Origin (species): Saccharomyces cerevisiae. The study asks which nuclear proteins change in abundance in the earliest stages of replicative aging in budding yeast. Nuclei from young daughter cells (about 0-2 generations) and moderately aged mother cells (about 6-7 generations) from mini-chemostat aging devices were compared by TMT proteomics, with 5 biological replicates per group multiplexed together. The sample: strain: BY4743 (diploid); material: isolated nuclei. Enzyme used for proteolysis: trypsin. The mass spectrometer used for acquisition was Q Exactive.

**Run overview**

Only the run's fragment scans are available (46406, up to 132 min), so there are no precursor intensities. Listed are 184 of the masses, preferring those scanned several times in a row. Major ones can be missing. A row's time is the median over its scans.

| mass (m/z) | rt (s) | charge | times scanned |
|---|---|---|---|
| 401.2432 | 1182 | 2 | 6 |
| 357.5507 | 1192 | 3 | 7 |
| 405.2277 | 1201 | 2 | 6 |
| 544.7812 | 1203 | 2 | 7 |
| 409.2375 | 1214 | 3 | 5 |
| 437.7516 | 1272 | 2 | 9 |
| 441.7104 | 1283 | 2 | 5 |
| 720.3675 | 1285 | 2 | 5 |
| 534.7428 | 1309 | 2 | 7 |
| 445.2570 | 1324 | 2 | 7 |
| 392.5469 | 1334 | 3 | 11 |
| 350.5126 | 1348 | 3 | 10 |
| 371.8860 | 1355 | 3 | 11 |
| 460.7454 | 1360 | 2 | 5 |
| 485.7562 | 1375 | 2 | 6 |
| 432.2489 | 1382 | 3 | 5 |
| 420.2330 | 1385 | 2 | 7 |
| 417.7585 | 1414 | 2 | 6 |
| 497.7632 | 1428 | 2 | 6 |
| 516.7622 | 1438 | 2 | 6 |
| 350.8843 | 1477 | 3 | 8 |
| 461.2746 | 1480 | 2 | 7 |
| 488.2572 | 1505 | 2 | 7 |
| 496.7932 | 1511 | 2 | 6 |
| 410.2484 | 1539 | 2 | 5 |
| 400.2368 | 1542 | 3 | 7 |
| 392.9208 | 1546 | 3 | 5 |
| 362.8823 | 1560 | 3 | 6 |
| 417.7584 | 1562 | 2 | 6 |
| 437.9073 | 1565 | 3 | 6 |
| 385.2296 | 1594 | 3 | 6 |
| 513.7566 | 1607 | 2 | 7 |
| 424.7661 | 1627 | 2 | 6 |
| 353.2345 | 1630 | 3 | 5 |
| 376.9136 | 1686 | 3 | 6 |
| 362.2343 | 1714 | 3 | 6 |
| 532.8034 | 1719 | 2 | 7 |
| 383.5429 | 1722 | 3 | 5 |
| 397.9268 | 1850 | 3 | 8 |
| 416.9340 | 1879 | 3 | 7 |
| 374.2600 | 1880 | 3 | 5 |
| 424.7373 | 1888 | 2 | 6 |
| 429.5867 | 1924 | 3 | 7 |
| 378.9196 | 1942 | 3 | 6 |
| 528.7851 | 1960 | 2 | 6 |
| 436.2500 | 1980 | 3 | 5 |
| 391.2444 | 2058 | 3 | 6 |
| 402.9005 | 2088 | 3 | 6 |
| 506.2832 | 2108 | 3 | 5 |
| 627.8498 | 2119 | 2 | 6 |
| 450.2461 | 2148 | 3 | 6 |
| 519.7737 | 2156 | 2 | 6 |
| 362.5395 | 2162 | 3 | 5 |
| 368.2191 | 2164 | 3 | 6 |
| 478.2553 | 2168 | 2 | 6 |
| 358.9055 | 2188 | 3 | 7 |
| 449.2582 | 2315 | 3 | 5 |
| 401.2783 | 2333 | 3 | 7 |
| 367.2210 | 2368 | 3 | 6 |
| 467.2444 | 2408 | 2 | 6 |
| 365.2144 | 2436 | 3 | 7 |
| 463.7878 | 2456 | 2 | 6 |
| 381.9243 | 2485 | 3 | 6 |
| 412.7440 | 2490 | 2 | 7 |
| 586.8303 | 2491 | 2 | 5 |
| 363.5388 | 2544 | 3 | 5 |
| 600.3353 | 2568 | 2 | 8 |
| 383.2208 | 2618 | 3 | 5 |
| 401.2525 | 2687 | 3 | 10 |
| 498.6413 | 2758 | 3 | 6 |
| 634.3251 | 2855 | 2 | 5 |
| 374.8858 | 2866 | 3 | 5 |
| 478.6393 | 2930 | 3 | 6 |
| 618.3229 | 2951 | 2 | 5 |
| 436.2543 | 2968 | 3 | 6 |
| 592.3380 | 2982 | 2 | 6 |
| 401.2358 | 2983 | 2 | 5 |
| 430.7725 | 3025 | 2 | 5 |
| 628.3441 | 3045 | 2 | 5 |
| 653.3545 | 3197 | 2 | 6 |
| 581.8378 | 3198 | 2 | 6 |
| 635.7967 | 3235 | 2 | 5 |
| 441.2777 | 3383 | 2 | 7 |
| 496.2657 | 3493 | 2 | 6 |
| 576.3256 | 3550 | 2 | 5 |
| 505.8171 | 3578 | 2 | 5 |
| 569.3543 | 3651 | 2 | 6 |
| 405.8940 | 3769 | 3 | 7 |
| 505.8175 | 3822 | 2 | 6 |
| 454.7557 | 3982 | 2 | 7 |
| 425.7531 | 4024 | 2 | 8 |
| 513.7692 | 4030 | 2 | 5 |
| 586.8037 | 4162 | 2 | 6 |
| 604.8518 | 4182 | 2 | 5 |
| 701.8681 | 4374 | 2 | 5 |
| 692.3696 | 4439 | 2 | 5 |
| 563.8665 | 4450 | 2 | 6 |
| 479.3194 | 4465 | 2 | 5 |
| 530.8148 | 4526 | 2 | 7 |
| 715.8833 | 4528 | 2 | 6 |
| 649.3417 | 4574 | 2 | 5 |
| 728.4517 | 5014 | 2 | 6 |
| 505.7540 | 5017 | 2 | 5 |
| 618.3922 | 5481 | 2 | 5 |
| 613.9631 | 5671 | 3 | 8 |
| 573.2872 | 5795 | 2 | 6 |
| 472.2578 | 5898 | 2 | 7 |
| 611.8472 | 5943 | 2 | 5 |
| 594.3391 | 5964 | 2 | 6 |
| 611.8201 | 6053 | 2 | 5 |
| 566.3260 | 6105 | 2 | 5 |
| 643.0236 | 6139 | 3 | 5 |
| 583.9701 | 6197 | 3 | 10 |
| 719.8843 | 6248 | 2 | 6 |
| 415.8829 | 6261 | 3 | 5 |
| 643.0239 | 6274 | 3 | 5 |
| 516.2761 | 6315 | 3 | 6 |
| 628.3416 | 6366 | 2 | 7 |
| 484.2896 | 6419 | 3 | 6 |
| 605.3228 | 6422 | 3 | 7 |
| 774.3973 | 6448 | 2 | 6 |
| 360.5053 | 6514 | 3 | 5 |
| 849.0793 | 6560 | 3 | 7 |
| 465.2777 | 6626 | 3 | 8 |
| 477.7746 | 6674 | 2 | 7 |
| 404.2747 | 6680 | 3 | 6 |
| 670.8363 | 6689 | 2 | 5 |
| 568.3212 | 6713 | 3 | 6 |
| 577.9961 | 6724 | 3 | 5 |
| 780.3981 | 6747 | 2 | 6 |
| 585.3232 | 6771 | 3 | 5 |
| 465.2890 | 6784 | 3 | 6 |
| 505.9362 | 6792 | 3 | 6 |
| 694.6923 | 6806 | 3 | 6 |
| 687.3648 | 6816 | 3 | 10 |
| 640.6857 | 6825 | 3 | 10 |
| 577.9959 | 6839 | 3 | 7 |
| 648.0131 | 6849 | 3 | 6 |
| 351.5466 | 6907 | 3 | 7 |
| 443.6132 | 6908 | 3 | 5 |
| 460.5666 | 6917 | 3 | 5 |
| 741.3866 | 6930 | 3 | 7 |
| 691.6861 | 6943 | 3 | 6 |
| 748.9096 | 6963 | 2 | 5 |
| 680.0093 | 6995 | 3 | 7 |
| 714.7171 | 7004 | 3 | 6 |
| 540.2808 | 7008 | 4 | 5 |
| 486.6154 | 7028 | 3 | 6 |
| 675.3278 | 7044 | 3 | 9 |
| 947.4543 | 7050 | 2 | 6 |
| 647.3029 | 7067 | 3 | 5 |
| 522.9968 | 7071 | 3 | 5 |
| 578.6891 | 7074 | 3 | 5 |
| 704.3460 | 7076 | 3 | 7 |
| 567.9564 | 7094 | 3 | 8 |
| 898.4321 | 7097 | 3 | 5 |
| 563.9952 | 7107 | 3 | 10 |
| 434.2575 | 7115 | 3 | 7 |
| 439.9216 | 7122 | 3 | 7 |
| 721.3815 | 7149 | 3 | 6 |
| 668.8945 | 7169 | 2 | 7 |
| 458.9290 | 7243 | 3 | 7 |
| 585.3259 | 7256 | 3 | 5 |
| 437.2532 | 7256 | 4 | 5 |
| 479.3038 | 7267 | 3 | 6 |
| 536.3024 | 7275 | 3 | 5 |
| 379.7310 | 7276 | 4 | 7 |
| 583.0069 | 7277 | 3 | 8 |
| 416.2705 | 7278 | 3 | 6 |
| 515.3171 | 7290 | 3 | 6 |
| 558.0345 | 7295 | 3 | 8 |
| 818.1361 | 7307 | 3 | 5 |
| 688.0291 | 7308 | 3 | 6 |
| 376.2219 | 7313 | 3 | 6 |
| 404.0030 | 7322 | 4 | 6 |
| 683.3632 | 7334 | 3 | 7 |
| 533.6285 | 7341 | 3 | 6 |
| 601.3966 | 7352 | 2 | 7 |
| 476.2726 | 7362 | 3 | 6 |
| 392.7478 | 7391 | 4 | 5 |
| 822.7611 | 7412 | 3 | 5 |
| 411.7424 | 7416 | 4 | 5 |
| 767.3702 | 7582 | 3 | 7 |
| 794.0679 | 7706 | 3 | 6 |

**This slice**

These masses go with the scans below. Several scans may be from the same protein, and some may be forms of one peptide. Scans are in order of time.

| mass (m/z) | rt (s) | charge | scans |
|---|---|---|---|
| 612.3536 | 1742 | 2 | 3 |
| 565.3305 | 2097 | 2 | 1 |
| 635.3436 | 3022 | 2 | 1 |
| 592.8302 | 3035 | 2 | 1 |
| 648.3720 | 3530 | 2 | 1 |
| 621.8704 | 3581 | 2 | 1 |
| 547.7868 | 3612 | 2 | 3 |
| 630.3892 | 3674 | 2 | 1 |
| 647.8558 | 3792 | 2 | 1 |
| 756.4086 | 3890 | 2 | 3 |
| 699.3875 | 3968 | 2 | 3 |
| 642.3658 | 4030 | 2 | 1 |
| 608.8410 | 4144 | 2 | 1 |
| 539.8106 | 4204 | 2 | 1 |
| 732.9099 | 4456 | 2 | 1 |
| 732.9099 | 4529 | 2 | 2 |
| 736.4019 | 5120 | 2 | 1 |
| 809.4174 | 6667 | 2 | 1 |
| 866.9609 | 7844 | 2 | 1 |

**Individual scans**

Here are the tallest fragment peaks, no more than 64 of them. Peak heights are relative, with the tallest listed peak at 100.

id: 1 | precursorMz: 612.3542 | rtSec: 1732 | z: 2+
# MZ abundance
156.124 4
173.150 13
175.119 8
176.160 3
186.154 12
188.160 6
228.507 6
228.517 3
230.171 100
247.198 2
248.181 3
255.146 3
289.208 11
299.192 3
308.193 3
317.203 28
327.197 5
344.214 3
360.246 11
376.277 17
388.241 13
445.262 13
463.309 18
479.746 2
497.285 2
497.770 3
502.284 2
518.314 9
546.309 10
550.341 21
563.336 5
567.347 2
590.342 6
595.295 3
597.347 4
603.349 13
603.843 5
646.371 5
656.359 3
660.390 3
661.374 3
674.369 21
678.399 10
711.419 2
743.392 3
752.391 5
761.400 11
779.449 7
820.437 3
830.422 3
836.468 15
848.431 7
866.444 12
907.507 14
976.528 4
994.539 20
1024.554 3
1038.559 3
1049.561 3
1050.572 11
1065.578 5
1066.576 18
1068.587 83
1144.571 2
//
Best candidate: (tmt)-SAGTQSSK(tmt) - 99%
Protein: Large ribosomal subunit protein eL24A (RPL24A, P04449)
Labelled peaks: whole tag at 230.171, a1 at 289.208, b1 at 317.203, a2 at 360.246, y1 at 376.277, b2 at 388.241, b3 at 445.262, y2 at 463.309, a4 at 518.314, b4 at 546.309, y3 at 550.341, p-H2O^2 at 603.349, p-NH3^2 at 603.843, a5 at 646.371, b5-H2O at 656.359, y4-H2O at 660.390, y4-NH3 at 661.374, b5 at 674.369, y4 at 678.399, b6-H2O at 743.392, b6 at 761.400, y5 at 779.449, a7 at 820.437, b7-H2O at 830.422, y6 at 836.468, b7 at 848.431, y7 at 907.507

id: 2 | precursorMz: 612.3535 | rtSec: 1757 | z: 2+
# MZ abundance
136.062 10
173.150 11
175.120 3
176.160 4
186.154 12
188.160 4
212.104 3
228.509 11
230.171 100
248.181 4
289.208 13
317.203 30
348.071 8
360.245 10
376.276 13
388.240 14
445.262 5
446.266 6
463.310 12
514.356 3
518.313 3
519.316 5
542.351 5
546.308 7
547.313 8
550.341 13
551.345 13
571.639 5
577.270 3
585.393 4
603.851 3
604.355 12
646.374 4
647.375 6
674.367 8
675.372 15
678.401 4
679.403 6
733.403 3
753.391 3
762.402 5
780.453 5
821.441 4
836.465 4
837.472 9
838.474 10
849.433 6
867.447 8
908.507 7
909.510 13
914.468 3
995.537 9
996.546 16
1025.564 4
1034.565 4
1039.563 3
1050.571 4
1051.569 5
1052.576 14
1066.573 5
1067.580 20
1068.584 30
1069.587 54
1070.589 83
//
The same precursor as scan 1 and at about the same time. The peaks in common include that scan's b3, b4, b5, y1, y2, y3, y4 and y6.
Best candidate: (tmt)-SAGTQSSK(tmt) - 99%
Protein: Large ribosomal subunit protein eL24A (RPL24A, P04449)
Labelled peaks: whole tag at 230.171, a1 at 289.208, b1 at 317.203, a2 at 360.245, y1 at 376.276, b2 at 388.240, b3 at 445.262, y2 at 463.310, a4 at 518.313, b4 at 546.308, y3 at 550.341, a5 at 646.374, b5 at 674.367, y4 at 678.401, y6 at 836.465

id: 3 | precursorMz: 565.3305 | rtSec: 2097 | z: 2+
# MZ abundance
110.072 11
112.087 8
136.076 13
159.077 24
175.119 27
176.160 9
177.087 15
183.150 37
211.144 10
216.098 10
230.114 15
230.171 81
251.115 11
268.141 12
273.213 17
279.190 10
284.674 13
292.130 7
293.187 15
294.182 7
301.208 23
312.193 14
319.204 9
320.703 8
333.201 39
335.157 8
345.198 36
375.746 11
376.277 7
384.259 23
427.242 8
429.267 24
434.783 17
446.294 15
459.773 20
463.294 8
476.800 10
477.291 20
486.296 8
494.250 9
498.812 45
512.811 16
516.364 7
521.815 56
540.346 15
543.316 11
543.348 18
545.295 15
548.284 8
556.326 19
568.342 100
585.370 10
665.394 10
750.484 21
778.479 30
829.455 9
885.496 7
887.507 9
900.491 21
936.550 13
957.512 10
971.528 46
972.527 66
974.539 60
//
Best candidate: (tmt)-AQRPITGAS - 99%
Protein: Large ribosomal subunit protein eL24A (RPL24A, P04449) (or a close relative)
Labelled peaks: imm R-NH3 at 112.087, y2-H2O at 159.077, y2 at 177.087, y3-H2O at 216.098, internal TGA at 230.114, whole tag at 230.171, a1 at 273.213, internal PIT-H2O at 294.182, b1 at 301.208, internal PIT at 312.193, b4-NH3^2 at 333.201, y4 at 335.157, b2 at 429.267, b7^2 at 477.291, b8^2 at 512.811, y6 at 545.295, p-H2O^2 at 556.326, b3-NH3 at 568.342, b3 at 585.370, b4-NH3 at 665.394, b5-NH3 at 778.479, y8 at 829.455, b7-NH3 at 936.550

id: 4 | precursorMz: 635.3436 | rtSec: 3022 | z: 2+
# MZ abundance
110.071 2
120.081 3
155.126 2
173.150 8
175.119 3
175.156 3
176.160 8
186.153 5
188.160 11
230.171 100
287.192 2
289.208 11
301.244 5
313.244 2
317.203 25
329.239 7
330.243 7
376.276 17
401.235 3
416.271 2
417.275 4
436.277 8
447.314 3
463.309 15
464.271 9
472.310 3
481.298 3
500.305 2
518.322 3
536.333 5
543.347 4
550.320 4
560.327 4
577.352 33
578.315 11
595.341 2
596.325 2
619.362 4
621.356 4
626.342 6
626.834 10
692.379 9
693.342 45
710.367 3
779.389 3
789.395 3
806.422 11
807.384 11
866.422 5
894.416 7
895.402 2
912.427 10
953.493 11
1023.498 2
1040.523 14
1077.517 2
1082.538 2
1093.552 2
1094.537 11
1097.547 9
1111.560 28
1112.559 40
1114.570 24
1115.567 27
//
Best candidate: (tmt)-SFNDNSK(tmt) - 99%
Protein: Pyruvate decarboxylase isozyme 1 (PDC1, P06169)
Labelled peaks: imm F at 120.081, whole tag at 230.171, a1 at 289.208, b1 at 317.203, y1 at 376.276, a2 at 436.277, y2 at 463.309, b2 at 464.271, a3 at 550.320, y3-NH3 at 560.327, y3 at 577.352, b3 at 578.315, p-H2O^2 at 626.342, p-NH3^2 at 626.834, y4 at 692.379, b4 at 693.342, a5 at 779.389, y5-NH3 at 789.395, y5 at 806.422, b5 at 807.384, a6 at 866.422, b6 at 894.416, y6 at 953.493

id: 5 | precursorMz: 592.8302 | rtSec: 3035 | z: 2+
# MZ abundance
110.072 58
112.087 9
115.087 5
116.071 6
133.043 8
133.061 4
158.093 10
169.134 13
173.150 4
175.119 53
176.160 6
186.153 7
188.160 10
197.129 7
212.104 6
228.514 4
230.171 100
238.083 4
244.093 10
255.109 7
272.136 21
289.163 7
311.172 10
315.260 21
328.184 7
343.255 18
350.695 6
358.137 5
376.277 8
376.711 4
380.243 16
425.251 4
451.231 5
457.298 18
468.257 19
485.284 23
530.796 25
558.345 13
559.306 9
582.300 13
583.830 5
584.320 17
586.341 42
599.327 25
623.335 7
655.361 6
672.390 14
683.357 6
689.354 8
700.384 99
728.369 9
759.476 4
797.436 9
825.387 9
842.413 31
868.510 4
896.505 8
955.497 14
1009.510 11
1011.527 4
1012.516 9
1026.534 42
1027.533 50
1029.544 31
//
Best candidate: (tmt)-INENPVNR - 99%
Protein: Cytosolic neutral trehalase (NTH1, P32356)
Labelled peaks: imm R-NH3 at 112.087, y1-NH3 at 158.093, internal PV-CO at 169.134, y1 at 175.119, internal PV at 197.129, internal NP at 212.104, whole tag at 230.171, internal NE at 244.093, y2-NH3 at 272.136, y2 at 289.163, internal NPV at 311.172, a1 at 315.260, b1 at 343.255, internal NEN at 358.137, b2 at 457.298, y4-NH3 at 468.257, y4 at 485.284, a3 at 558.345, y5-NH3 at 582.300, p-H2O^2 at 583.830, p-NH3^2 at 584.320, b3 at 586.341, y5 at 599.327, a4 at 672.390, b4-NH3 at 683.357, b4 at 700.384, y6 at 728.369, b5 at 797.436, y7-NH3 at 825.387, y7 at 842.413, a6 at 868.510, b6 at 896.505

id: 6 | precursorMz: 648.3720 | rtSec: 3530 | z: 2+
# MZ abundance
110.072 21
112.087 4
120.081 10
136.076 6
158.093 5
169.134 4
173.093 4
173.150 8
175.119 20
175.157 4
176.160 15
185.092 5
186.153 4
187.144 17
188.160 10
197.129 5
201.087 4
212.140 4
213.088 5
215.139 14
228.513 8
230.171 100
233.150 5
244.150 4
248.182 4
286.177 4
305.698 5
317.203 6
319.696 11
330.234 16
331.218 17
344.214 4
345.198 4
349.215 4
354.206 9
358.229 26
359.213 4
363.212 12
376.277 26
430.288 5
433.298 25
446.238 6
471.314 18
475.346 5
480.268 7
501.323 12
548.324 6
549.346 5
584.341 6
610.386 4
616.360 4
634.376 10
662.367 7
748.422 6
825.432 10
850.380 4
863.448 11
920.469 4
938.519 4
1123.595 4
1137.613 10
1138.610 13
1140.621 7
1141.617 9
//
Best candidate: (tmt)-QLYNDGK(tmt) - 99%
Protein: Cytosolic neutral trehalase (NTH1, P32356)
Labelled peaks: imm Y at 136.076, whole tag at 230.171, a1 at 330.234, b1 at 358.229, y1 at 376.277, y2 at 433.298, b2 at 471.314, y3 at 548.324, b3 at 634.376, y4 at 662.367, b4 at 748.422, y5 at 825.432, b5 at 863.448, b6 at 920.469, y6 at 938.519

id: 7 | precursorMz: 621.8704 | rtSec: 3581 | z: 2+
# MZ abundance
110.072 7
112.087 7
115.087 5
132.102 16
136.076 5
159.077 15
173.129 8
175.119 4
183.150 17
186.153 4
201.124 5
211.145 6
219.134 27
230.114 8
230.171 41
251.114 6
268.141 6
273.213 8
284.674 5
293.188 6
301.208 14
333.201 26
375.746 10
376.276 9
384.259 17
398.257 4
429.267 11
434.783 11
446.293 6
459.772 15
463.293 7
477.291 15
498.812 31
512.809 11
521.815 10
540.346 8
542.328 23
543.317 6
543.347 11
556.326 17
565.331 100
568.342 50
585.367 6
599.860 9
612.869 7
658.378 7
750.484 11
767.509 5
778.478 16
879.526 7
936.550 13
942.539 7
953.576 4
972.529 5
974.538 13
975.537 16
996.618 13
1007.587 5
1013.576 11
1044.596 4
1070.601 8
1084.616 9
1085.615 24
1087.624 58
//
Against scan 3, this peptide measures about 113.08 Da heavier. The peaks in common include scan 3's b1, b2, b3, b7^2 and b8^2. Moved by the same mass: that scan's y6 to 658.378 (y7 here), y8 to 942.539 (y9 here).
Best candidate: (tmt)-AQRPITGASL - 99%
Protein: Large ribosomal subunit protein eL24A (RPL24A, P04449) (or a close relative)
Labelled peaks: imm R-NH3 at 112.087, y1 at 132.102, y2-H2O at 201.124, y2 at 219.134, internal TGA at 230.114, whole tag at 230.171, a1 at 273.213, b1 at 301.208, b5^2 at 398.257, b2 at 429.267, b7^2 at 477.291, b8^2 at 512.809, y6-H2O at 543.317, b9^2 at 556.326, b3-NH3 at 568.342, b3 at 585.367, p-H2O^2 at 612.869, y7 at 658.378, b5-NH3 at 778.478, b6-NH3 at 879.526, b7-NH3 at 936.550, y9 at 942.539, b7 at 953.576, b8-NH3 at 1007.587

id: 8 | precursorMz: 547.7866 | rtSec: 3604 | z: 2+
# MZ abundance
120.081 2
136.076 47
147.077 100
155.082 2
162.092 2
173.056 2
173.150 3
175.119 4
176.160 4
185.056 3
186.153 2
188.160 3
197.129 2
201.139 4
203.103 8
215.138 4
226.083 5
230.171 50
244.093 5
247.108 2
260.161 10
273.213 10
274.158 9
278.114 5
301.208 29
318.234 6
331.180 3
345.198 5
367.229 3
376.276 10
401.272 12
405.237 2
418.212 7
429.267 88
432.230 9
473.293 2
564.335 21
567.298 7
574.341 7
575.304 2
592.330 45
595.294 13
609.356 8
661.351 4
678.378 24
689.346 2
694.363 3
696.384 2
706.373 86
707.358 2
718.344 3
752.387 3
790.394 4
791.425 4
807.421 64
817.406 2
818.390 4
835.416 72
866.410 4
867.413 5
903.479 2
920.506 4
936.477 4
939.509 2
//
Best candidate: (tmt)-AQYNEIQ - 98%
Protein: Pyruvate decarboxylase isozyme 1 (PDC1, P06169)
Labelled peaks: imm Y at 136.076, y1 at 147.077, internal NE-H2O at 226.083, whole tag at 230.171, internal NE at 244.093, y2 at 260.161, a1 at 273.213, internal YN at 278.114, b1 at 301.208, a2 at 401.272, b2 at 429.267, a3 at 564.335, b3-NH3 at 575.304, b3 at 592.330, a4 at 678.378, b4-NH3 at 689.346, b4 at 706.373, a5 at 807.421, b5-H2O at 817.406, b5-NH3 at 818.390, b5 at 835.416

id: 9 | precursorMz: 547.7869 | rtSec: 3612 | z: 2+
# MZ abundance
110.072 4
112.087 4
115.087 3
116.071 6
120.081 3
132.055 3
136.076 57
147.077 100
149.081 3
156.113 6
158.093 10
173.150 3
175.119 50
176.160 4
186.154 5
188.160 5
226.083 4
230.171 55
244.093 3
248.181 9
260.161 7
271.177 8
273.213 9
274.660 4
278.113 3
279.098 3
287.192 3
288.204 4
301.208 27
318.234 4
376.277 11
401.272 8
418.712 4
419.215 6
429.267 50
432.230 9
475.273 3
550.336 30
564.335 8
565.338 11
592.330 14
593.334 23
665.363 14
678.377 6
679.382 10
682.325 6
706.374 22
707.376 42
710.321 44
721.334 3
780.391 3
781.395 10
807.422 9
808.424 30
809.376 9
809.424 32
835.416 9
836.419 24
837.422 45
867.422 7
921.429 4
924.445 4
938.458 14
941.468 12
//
Same precursor as scan 8 and at about the same time. The peaks in common include scan 8's b1, b2, b3, b4, b5, y1 and y2.
Best candidate: (tmt)-AQYNEIQ - 95%
Protein: Pyruvate decarboxylase isozyme 1 (PDC1, P06169)
Labelled peaks: imm Y at 136.076, y1 at 147.077, whole tag at 230.171, y2 at 260.161, a1 at 273.213, b1 at 301.208, a2 at 401.272, b2 at 429.267, a3 at 564.335, b3 at 592.330, a4 at 678.377, b4 at 706.374, a5 at 807.422, b5 at 835.416

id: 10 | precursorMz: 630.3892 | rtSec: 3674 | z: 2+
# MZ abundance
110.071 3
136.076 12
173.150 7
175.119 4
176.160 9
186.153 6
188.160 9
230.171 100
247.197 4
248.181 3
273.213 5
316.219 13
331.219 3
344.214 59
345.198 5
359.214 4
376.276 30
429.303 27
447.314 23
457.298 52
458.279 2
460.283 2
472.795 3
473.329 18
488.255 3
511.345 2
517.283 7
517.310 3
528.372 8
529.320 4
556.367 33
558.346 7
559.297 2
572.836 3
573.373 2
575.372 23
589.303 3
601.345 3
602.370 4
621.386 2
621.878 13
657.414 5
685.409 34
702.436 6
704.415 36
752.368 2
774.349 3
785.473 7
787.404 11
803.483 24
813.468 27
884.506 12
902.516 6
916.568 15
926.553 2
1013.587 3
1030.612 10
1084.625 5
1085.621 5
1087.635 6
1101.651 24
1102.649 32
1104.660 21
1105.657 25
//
Best candidate: (tmt)-NLVEQAK(tmt) - 99%
Protein: Pyruvate decarboxylase isozyme 1 (PDC1, P06169)
Labelled peaks: whole tag at 230.171, a1 at 316.219, b1 at 344.214, y1 at 376.276, a2 at 429.303, y2 at 447.314, b2 at 457.298, a3 at 528.372, b3 at 556.367, y3-NH3 at 558.346, y3 at 575.372, p-H2O^2 at 621.386, p-NH3^2 at 621.878, a4 at 657.414, b4 at 685.409, y4 at 704.415, y5-H2O at 785.473, y5 at 803.483, b5 at 813.468, b6 at 884.506, y6 at 916.568

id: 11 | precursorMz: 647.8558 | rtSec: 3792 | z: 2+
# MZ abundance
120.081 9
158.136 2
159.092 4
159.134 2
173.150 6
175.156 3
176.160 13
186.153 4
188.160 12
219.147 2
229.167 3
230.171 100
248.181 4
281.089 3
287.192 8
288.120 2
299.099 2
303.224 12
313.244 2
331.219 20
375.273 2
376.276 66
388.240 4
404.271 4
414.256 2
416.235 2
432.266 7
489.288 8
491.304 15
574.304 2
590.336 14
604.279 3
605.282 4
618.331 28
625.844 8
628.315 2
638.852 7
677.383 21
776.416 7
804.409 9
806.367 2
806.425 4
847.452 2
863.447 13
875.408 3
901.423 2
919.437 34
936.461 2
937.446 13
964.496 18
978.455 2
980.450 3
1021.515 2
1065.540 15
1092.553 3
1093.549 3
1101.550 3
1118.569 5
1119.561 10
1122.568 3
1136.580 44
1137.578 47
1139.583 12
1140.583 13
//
Best candidate: (tmt)-TTGEWDK(tmt) - 99%
Protein: Pyruvate decarboxylase isozyme 1 (PDC1, P06169)
Labelled peaks: imm W at 159.092, whole tag at 230.171, internal TGE at 288.120, a1 at 303.224, b1 at 331.219, y1 at 376.276, a2 at 404.271, b2-H2O at 414.256, b2 at 432.266, b3 at 489.288, y2 at 491.304, a4 at 590.336, b4 at 618.331, p-H2O^2 at 638.852, y3 at 677.383, a5 at 776.416, b5 at 804.409, y4 at 806.425, y5 at 863.447, b6-H2O at 901.423, b6 at 919.437, y6 at 964.496

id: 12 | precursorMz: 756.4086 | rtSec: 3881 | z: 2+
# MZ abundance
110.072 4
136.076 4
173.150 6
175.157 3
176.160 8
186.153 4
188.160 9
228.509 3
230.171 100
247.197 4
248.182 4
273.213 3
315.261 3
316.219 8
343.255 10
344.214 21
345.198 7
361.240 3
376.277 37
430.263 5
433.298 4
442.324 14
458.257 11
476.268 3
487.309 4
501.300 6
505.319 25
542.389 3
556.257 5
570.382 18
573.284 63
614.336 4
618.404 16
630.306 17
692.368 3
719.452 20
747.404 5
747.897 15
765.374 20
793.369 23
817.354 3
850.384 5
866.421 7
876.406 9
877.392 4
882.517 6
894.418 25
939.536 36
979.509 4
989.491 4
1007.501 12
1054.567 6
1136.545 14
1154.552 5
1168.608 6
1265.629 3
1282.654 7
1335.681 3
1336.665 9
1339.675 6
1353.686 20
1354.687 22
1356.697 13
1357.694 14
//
Best candidate: (tmt)-NNDGYTIEK(tmt) - 99%
Protein: Pyruvate decarboxylase isozyme 1 (PDC1, P06169) (or a close relative)
Labelled peaks: imm Y at 136.076, whole tag at 230.171, a1 at 316.219, b1 at 344.214, y1 at 376.277, a2 at 430.263, b2 at 458.257, y2-H2O at 487.309, y2 at 505.319, b3-NH3 at 556.257, b3 at 573.284, y3 at 618.404, b4 at 630.306, y4 at 719.452, p-H2O^2 at 747.404, p-NH3^2 at 747.897, a5 at 765.374, b5 at 793.369, a6 at 866.421, b6-H2O at 876.406, b6-NH3 at 877.392, y5 at 882.517, b6 at 894.418, y6 at 939.536, a7 at 979.509, b7-H2O at 989.491, b7 at 1007.501, y7 at 1054.567, b8 at 1136.545, y8 at 1168.608

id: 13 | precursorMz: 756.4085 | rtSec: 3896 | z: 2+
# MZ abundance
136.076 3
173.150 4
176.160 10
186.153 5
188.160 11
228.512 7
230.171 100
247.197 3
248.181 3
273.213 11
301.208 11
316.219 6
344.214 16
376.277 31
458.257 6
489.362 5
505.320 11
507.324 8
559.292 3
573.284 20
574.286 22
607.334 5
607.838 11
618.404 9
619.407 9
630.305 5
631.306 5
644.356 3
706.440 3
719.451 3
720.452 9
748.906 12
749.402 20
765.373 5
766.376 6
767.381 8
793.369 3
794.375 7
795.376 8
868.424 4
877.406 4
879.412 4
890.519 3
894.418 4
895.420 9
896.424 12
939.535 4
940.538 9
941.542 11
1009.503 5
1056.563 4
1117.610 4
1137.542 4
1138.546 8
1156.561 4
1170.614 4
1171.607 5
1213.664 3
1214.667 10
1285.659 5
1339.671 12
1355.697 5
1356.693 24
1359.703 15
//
The same precursor as scan 12 and at about the same time. Recurring here: that scan's b4, b5, b6, y1, y2, y3, y4 and y6.
Best candidate: (tmt)-NNDGYTIEK(tmt) - 99%
Protein: Pyruvate decarboxylase isozyme 1 (PDC1, P06169) (or a close relative)
Labelled peaks: imm Y at 136.076, whole tag at 230.171, a1 at 316.219, b1 at 344.214, y1 at 376.277, b2 at 458.257, y2 at 505.320, b3 at 573.284, y3 at 618.404, b4 at 630.305, y4 at 719.451, a5 at 765.373, b5 at 793.369, b6 at 894.418, y6 at 939.535

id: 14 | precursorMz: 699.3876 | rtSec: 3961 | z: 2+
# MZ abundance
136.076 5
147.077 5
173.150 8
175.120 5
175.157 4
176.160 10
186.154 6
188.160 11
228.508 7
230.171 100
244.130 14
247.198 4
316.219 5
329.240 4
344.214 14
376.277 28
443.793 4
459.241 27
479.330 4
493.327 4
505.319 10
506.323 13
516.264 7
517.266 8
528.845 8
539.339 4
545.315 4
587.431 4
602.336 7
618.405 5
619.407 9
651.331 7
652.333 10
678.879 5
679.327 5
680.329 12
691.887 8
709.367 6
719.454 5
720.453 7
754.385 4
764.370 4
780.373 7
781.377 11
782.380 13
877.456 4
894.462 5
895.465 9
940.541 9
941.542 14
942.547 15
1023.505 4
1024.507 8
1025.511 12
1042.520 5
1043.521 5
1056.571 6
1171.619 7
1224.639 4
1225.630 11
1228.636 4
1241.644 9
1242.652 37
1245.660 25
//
Relative to scan 13, this peptide measures about 114.04 Da lighter. The peaks in common include that scan's b1, y1, y2, y3 and y4. Shifted by that mass: that scan's b3 to 459.241 (b2 here), b4 to 516.264 (b3 here), b5 to 679.327 (b4 here), b6 to 780.373 (b5 here).
Best candidate: (tmt)-NDGYTIEK(tmt) - 99%
Protein: Pyruvate decarboxylase isozyme 1 (PDC1, P06169) (or a close relative)
Labelled peaks: imm Y at 136.076, whole tag at 230.171, a1 at 316.219, b1 at 344.214, y1 at 376.277, b2 at 459.241, y2 at 505.319, b3 at 516.264, y3 at 618.405, a4 at 651.331, b4 at 679.327, y4 at 719.454, b5 at 780.373

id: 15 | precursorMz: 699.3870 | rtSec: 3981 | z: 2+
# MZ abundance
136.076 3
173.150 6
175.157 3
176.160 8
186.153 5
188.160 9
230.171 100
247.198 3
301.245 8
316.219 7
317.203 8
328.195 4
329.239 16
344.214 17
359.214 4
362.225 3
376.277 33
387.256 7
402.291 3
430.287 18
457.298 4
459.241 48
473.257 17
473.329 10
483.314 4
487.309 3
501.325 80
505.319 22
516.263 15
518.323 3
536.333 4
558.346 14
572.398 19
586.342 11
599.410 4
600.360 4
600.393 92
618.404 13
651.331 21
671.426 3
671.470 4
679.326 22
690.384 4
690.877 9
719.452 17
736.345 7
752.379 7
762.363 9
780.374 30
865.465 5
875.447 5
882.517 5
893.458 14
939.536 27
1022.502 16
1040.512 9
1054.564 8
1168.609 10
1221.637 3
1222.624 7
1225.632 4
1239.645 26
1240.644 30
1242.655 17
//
Same precursor as scan 14 and at about the same time. The peaks in common include scan 14's b2, b3, b4, b5, y1, y2, y3 and y4.
Best candidate: (tmt)-NDGYTIEK(tmt) - 99%
Protein: Pyruvate decarboxylase isozyme 1 (PDC1, P06169) (or a close relative)
Labelled peaks: imm Y at 136.076, whole tag at 230.171, a1 at 316.219, b1 at 344.214, y1 at 376.277, b2 at 459.241, y2-H2O at 487.309, y2 at 505.319, b3 at 516.263, y3-H2O at 600.393, y3 at 618.404, a4 at 651.331, b4 at 679.326, p-H2O^2 at 690.384, p-NH3^2 at 690.877, y4 at 719.452, a5 at 752.379, b5-H2O at 762.363, b5 at 780.374, a6 at 865.465, b6-H2O at 875.447, y5 at 882.517, b6 at 893.458, y6 at 939.536, b7 at 1022.502, y7 at 1054.564

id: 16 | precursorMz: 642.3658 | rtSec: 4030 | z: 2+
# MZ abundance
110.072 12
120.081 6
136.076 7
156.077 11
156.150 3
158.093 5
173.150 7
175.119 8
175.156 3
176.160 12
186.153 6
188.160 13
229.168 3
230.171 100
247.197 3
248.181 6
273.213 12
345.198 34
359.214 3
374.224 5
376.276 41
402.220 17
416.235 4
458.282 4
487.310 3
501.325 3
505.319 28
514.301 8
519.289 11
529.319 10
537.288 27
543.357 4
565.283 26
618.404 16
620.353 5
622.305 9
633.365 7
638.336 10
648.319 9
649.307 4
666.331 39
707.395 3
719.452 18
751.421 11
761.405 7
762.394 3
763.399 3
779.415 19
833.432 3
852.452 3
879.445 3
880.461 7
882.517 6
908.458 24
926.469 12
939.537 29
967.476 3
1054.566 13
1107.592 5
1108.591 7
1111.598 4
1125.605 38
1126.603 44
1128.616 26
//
Relative to scan 15, this peptide measures about 114.04 Da lighter. Shared peaks include that scan's y1, y2, y3, y4, y5 and y6. Shifted by that mass: scan 15's b2 to 345.198 (b1 here), b3 to 402.220 (b2 here), b4 to 565.283 (b3 here), b5 to 666.331 (b4 here), b6 to 779.415 (b5 here).
Best candidate: (tmt)-DGYTIEK(tmt) - 99%
Protein: Pyruvate decarboxylase isozyme 1 (PDC1, P06169) (or a close relative)
Labelled peaks: imm Y at 136.076, whole tag at 230.171, b1 at 345.198, a2 at 374.224, y1 at 376.276, b2 at 402.220, y2-H2O at 487.310, y2 at 505.319, a3 at 537.288, b3 at 565.283, y3 at 618.404, p-H2O^2 at 633.365, a4 at 638.336, b4-H2O at 648.319, b4 at 666.331, y4 at 719.452, a5 at 751.421, b5-H2O at 761.405, b5 at 779.415, a6 at 880.461, y5 at 882.517, b6 at 908.458, y6 at 939.537

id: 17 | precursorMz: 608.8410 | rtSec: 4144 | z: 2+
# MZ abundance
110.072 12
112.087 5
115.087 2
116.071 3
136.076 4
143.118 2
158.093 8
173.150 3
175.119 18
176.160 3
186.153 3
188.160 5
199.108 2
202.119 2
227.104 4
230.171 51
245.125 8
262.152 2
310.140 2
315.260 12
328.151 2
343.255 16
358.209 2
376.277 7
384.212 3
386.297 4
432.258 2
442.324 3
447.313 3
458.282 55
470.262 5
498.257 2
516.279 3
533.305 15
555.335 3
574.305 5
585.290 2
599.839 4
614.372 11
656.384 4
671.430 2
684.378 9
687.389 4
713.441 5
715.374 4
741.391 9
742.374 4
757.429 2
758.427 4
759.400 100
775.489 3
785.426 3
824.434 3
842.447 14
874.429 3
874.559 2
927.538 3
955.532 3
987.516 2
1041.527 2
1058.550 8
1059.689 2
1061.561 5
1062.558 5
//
Best candidate: (tmt)-LDPETGLSR - 99%
Protein: Cytosolic neutral trehalase (NTH1, P32356)
Labelled peaks: imm R-NH3 at 112.087, y1-NH3 at 158.093, y1 at 175.119, internal PE-CO at 199.108, internal PE at 227.104, whole tag at 230.171, y2-NH3 at 245.125, y2 at 262.152, internal PET-H2O at 310.140, a1 at 315.260, internal PET at 328.151, b1 at 343.255, y3-NH3 at 358.209, y4 at 432.258, b2 at 458.282, internal PETGL at 498.257, y5-NH3 at 516.279, y5 at 533.305, b3 at 555.335, internal PETGLS at 585.290, p-H2O^2 at 599.839, a4 at 656.384, b4 at 684.378, y7-H2O at 741.391, y7-NH3 at 742.374, a5 at 757.429, y7 at 759.400, b5 at 785.426, b6-H2O at 824.434, b6 at 842.447, y8 at 874.429, a7 at 927.538, b7 at 955.532

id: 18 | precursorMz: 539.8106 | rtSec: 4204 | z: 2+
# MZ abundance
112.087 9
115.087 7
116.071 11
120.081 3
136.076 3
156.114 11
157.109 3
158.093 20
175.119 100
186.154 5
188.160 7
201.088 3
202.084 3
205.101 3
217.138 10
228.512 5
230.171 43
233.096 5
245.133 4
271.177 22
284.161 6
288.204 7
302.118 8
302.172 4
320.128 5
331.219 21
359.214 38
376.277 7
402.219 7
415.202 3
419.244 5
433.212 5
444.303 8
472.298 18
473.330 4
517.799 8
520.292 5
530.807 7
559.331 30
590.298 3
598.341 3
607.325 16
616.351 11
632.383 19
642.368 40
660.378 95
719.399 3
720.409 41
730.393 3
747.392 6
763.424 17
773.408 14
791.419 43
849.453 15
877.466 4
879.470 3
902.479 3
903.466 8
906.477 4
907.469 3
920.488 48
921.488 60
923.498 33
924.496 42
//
Best candidate: (tmt)-EISTMIR - 99%
Protein: Pyruvate decarboxylase isozyme 1 (PDC1, P06169) (or a close relative)
Labelled peaks: imm R-NH3 at 112.087, y1-H2O at 157.109, y1-NH3 at 158.093, y1 at 175.119, internal TM-CO at 205.101, internal MI-CO at 217.138, whole tag at 230.171, internal TM at 233.096, internal MI at 245.133, y2-NH3 at 271.177, internal IST-H2O at 284.161, y2 at 288.204, internal STM-H2O at 302.118, internal IST at 302.172, internal STM at 320.128, a1 at 331.219, b1 at 359.214, y3-NH3 at 402.219, y3 at 419.244, internal ISTM at 433.212, a2 at 444.303, b2 at 472.298, y4 at 520.292, p-H2O^2 at 530.807, b3 at 559.331, y5-NH3 at 590.298, y5 at 607.325, a4 at 632.383, b4-H2O at 642.368, b4 at 660.378, y6 at 720.409, a5 at 763.424, b5-H2O at 773.408, b5 at 791.419

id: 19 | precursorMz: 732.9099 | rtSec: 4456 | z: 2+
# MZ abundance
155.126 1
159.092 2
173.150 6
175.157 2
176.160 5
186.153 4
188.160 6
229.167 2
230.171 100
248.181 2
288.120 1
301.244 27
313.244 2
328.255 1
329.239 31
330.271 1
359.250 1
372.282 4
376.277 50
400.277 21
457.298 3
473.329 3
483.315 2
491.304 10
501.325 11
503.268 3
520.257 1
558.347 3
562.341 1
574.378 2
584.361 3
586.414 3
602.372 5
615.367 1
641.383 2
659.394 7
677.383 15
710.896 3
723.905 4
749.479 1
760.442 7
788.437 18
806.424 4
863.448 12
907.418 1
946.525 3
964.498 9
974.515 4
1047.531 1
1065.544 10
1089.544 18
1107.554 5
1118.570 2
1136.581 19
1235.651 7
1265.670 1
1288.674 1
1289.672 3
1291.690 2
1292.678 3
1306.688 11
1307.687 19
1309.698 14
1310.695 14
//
Against scan 11, this peptide measures about 170.11 Da heavier. Shared peaks include that scan's y1, y2, y3, y4, y5 and y6. Moved by the same mass: scan 11's b1 to 501.325 (b3 here), b2 to 602.372 (b4 here), b3 to 659.394 (b5 here), b4 to 788.437 (b6 here), b5 to 974.515 (b7 here).
Best candidate: (tmt)-VATTGEWDK(tmt) - 99%
Protein: Pyruvate decarboxylase isozyme 1 (PDC1, P06169)
Labelled peaks: imm W at 159.092, whole tag at 230.171, internal TGE at 288.120, a1 at 301.244, b1 at 329.239, y1-NH3 at 359.250, a2 at 372.282, y1 at 376.277, b2 at 400.277, a3 at 473.329, b3-H2O at 483.315, y2 at 491.304, b3 at 501.325, a4 at 574.378, b4-H2O at 584.361, b4 at 602.372, b5-H2O at 641.383, b5 at 659.394, y3 at 677.383, p-H2O^2 at 723.905, a6 at 760.442, b6 at 788.437, y4 at 806.424, y5 at 863.448, a7 at 946.525, y6 at 964.498, b7 at 974.515, y7-H2O at 1047.531, y7 at 1065.544, b8 at 1089.544, y8-H2O at 1118.570, y8 at 1136.581

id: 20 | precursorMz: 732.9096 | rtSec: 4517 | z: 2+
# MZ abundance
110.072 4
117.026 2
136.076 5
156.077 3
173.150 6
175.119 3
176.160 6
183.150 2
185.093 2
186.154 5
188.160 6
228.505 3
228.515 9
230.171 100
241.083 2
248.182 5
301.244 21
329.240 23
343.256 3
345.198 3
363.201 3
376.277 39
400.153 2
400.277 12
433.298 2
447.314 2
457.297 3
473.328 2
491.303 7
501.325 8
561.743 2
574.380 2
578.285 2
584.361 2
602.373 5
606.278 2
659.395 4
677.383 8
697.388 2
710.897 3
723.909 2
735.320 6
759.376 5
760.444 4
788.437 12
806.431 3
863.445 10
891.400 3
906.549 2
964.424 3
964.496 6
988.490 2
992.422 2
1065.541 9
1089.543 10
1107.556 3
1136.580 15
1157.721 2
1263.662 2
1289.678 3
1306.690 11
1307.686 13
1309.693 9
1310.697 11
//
Same precursor as scan 19. Recurring here: scan 19's y1, y2, y3, y4, y5, y6, y7 and y8.
Best candidate: (tmt)-VATTGEWDK(tmt) - 99%
Protein: Pyruvate decarboxylase isozyme 1 (PDC1, P06169)
Labelled peaks: whole tag at 230.171, a1 at 301.244, b1 at 329.240, y1 at 376.277, b2 at 400.277, a3 at 473.328, y2 at 491.303, b3 at 501.325, a4 at 574.380, b4-H2O at 584.361, b4 at 602.373, b5 at 659.395, y3 at 677.383, p-H2O^2 at 723.909, a6 at 760.444, b6 at 788.437, y4 at 806.431, y5 at 863.445, y6 at 964.496, y7 at 1065.541, b8 at 1089.543, y8 at 1136.580

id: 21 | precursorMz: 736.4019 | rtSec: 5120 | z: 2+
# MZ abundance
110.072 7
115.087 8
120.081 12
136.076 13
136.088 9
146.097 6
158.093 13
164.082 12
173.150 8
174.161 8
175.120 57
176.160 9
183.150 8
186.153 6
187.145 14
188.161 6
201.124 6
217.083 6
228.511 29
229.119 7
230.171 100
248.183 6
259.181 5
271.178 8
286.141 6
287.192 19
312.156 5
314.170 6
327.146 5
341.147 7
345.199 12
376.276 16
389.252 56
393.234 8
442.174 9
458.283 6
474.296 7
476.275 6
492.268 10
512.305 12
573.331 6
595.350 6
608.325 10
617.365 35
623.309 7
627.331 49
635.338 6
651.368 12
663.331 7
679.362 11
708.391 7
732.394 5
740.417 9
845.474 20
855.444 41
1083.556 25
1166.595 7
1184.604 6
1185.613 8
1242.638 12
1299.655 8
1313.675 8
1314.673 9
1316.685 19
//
Best candidate: (tmt)-GPQDIDLDTIR - 99%
Protein: Mitochondrial inner membrane i-AAA protease supercomplex subunit MGR1 (MGR1, P25573)
Labelled peaks: y1-NH3 at 158.093, y1 at 175.120, internal DI-CO at 201.124, internal DT at 217.083, internal DI at 229.119, whole tag at 230.171, y2-NH3 at 271.178, b1 at 287.192, internal PQD at 341.147, y3 at 389.252, b3 at 512.305, y5 at 617.365, b4 at 627.331, y6 at 732.394, b5 at 740.417, y7 at 845.474, b6 at 855.444, b8 at 1083.556, b9-H2O at 1166.595, b9 at 1184.604, y10 at 1185.613

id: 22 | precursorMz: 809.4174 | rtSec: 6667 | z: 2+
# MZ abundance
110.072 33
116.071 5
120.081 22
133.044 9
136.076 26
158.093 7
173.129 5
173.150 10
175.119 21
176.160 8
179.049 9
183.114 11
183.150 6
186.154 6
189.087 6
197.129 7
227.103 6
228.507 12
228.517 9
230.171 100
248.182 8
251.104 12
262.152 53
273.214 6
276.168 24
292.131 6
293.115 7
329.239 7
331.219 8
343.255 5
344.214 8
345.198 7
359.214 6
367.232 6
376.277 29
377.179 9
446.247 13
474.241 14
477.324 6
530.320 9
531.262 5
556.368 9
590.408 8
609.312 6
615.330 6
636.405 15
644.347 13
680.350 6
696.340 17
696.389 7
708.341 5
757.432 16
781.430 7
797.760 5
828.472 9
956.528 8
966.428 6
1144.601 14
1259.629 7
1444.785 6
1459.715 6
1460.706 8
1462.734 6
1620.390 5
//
Best candidate: (tmt)-EDGIIAQAVDDSR - 99%
Protein: Proliferating cell nuclear antigen (POL30, P15873)
Labelled peaks: y1-NH3 at 158.093, y1 at 175.119, whole tag at 230.171, y2 at 262.152, a1 at 331.219, b1 at 359.214, y3 at 377.179, a2 at 446.247, b2 at 474.241, b3 at 531.262, b4 at 644.347, b5 at 757.432, b6 at 828.472, b7 at 956.528, y11 at 1144.601, y12 at 1259.629

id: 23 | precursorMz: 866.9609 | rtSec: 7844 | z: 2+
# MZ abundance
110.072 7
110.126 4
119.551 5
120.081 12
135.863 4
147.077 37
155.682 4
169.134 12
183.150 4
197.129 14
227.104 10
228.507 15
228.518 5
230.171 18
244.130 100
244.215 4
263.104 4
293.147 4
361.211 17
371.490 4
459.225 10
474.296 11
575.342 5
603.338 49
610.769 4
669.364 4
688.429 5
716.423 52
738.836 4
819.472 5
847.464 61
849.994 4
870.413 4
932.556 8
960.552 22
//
Best candidate: (tmt)-MIEIMLPVFDAPQ - 99%
Protein: Pyruvate decarboxylase isozyme 1 (PDC1, P06169)
Labelled peaks: imm F at 120.081, y1 at 147.077, internal PV-CO at 169.134, internal PV at 197.129, y2-NH3 at 227.104, whole tag at 230.171, y2 at 244.130, internal FD at 263.104, b1 at 361.211, internal PVFD at 459.225, b2 at 474.296, a3 at 575.342, b3 at 603.338, a4 at 688.429, b4 at 716.423, a5 at 819.472, b5 at 847.464, a6 at 932.556, b6 at 960.552

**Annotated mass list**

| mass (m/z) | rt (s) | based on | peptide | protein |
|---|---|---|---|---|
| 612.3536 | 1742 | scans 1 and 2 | (tmt)-SAGTQSSK(tmt) | RPL24A |
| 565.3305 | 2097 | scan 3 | (tmt)-AQRPITGAS | RPL24A (or a close relative) |
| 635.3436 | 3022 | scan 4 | (tmt)-SFNDNSK(tmt) | PDC1 |
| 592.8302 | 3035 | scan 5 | (tmt)-INENPVNR | NTH1 |
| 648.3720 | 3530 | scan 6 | (tmt)-QLYNDGK(tmt) | NTH1 |
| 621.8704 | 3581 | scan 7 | (tmt)-AQRPITGASL | RPL24A (or a close relative) |
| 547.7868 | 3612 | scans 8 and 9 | (tmt)-AQYNEIQ | PDC1 |
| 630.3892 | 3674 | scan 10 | (tmt)-NLVEQAK(tmt) | PDC1 |
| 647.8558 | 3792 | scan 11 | (tmt)-TTGEWDK(tmt) | PDC1 |
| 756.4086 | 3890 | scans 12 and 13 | (tmt)-NNDGYTIEK(tmt) | PDC1 (or a close relative) |
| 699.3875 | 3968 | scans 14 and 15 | (tmt)-NDGYTIEK(tmt) | PDC1 (or a close relative) |
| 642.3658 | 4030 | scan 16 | (tmt)-DGYTIEK(tmt) | PDC1 (or a close relative) |
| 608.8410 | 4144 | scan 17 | (tmt)-LDPETGLSR | NTH1 |
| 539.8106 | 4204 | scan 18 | (tmt)-EISTMIR | PDC1 (or a close relative) |
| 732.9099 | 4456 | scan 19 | (tmt)-VATTGEWDK(tmt) | PDC1 |
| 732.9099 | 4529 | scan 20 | (tmt)-VATTGEWDK(tmt) | PDC1 |
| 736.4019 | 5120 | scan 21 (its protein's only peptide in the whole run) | (tmt)-GPQDIDLDTIR | MGR1 (rests on one peptide) |
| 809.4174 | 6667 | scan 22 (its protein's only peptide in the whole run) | (tmt)-EDGIIAQAVDDSR | POL30 (rests on one peptide) |
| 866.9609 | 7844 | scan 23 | (tmt)-MIEIMLPVFDAPQ | PDC1 |

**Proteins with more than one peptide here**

- Scans 1, 2, 3 and 7: 3 peptides of Large ribosomal subunit protein eL24A (RPL24A, P04449). These scans cover residues 78-87 and 130-137 of its 155 residues. 2 of the peptides could also come from a close relative.
- Scans 4, 8, 9, 10, 11, 12, 13, 14, 15, 16, 18, 19, 20 and 23: 10 peptides of Pyruvate decarboxylase isozyme 1 (PDC1, P06169). These scans cover residues 453-459, 470-478, 485-491, 512-520, 526-532 and 535-554 of its 563 residues. 4 of the peptides could also come from a close relative.
- Scans 5, 6 and 17: 3 peptides of Cytosolic neutral trehalase (NTH1, P32356). These scans cover residues 177-184, 405-413 and 450-456 of its 751 residues.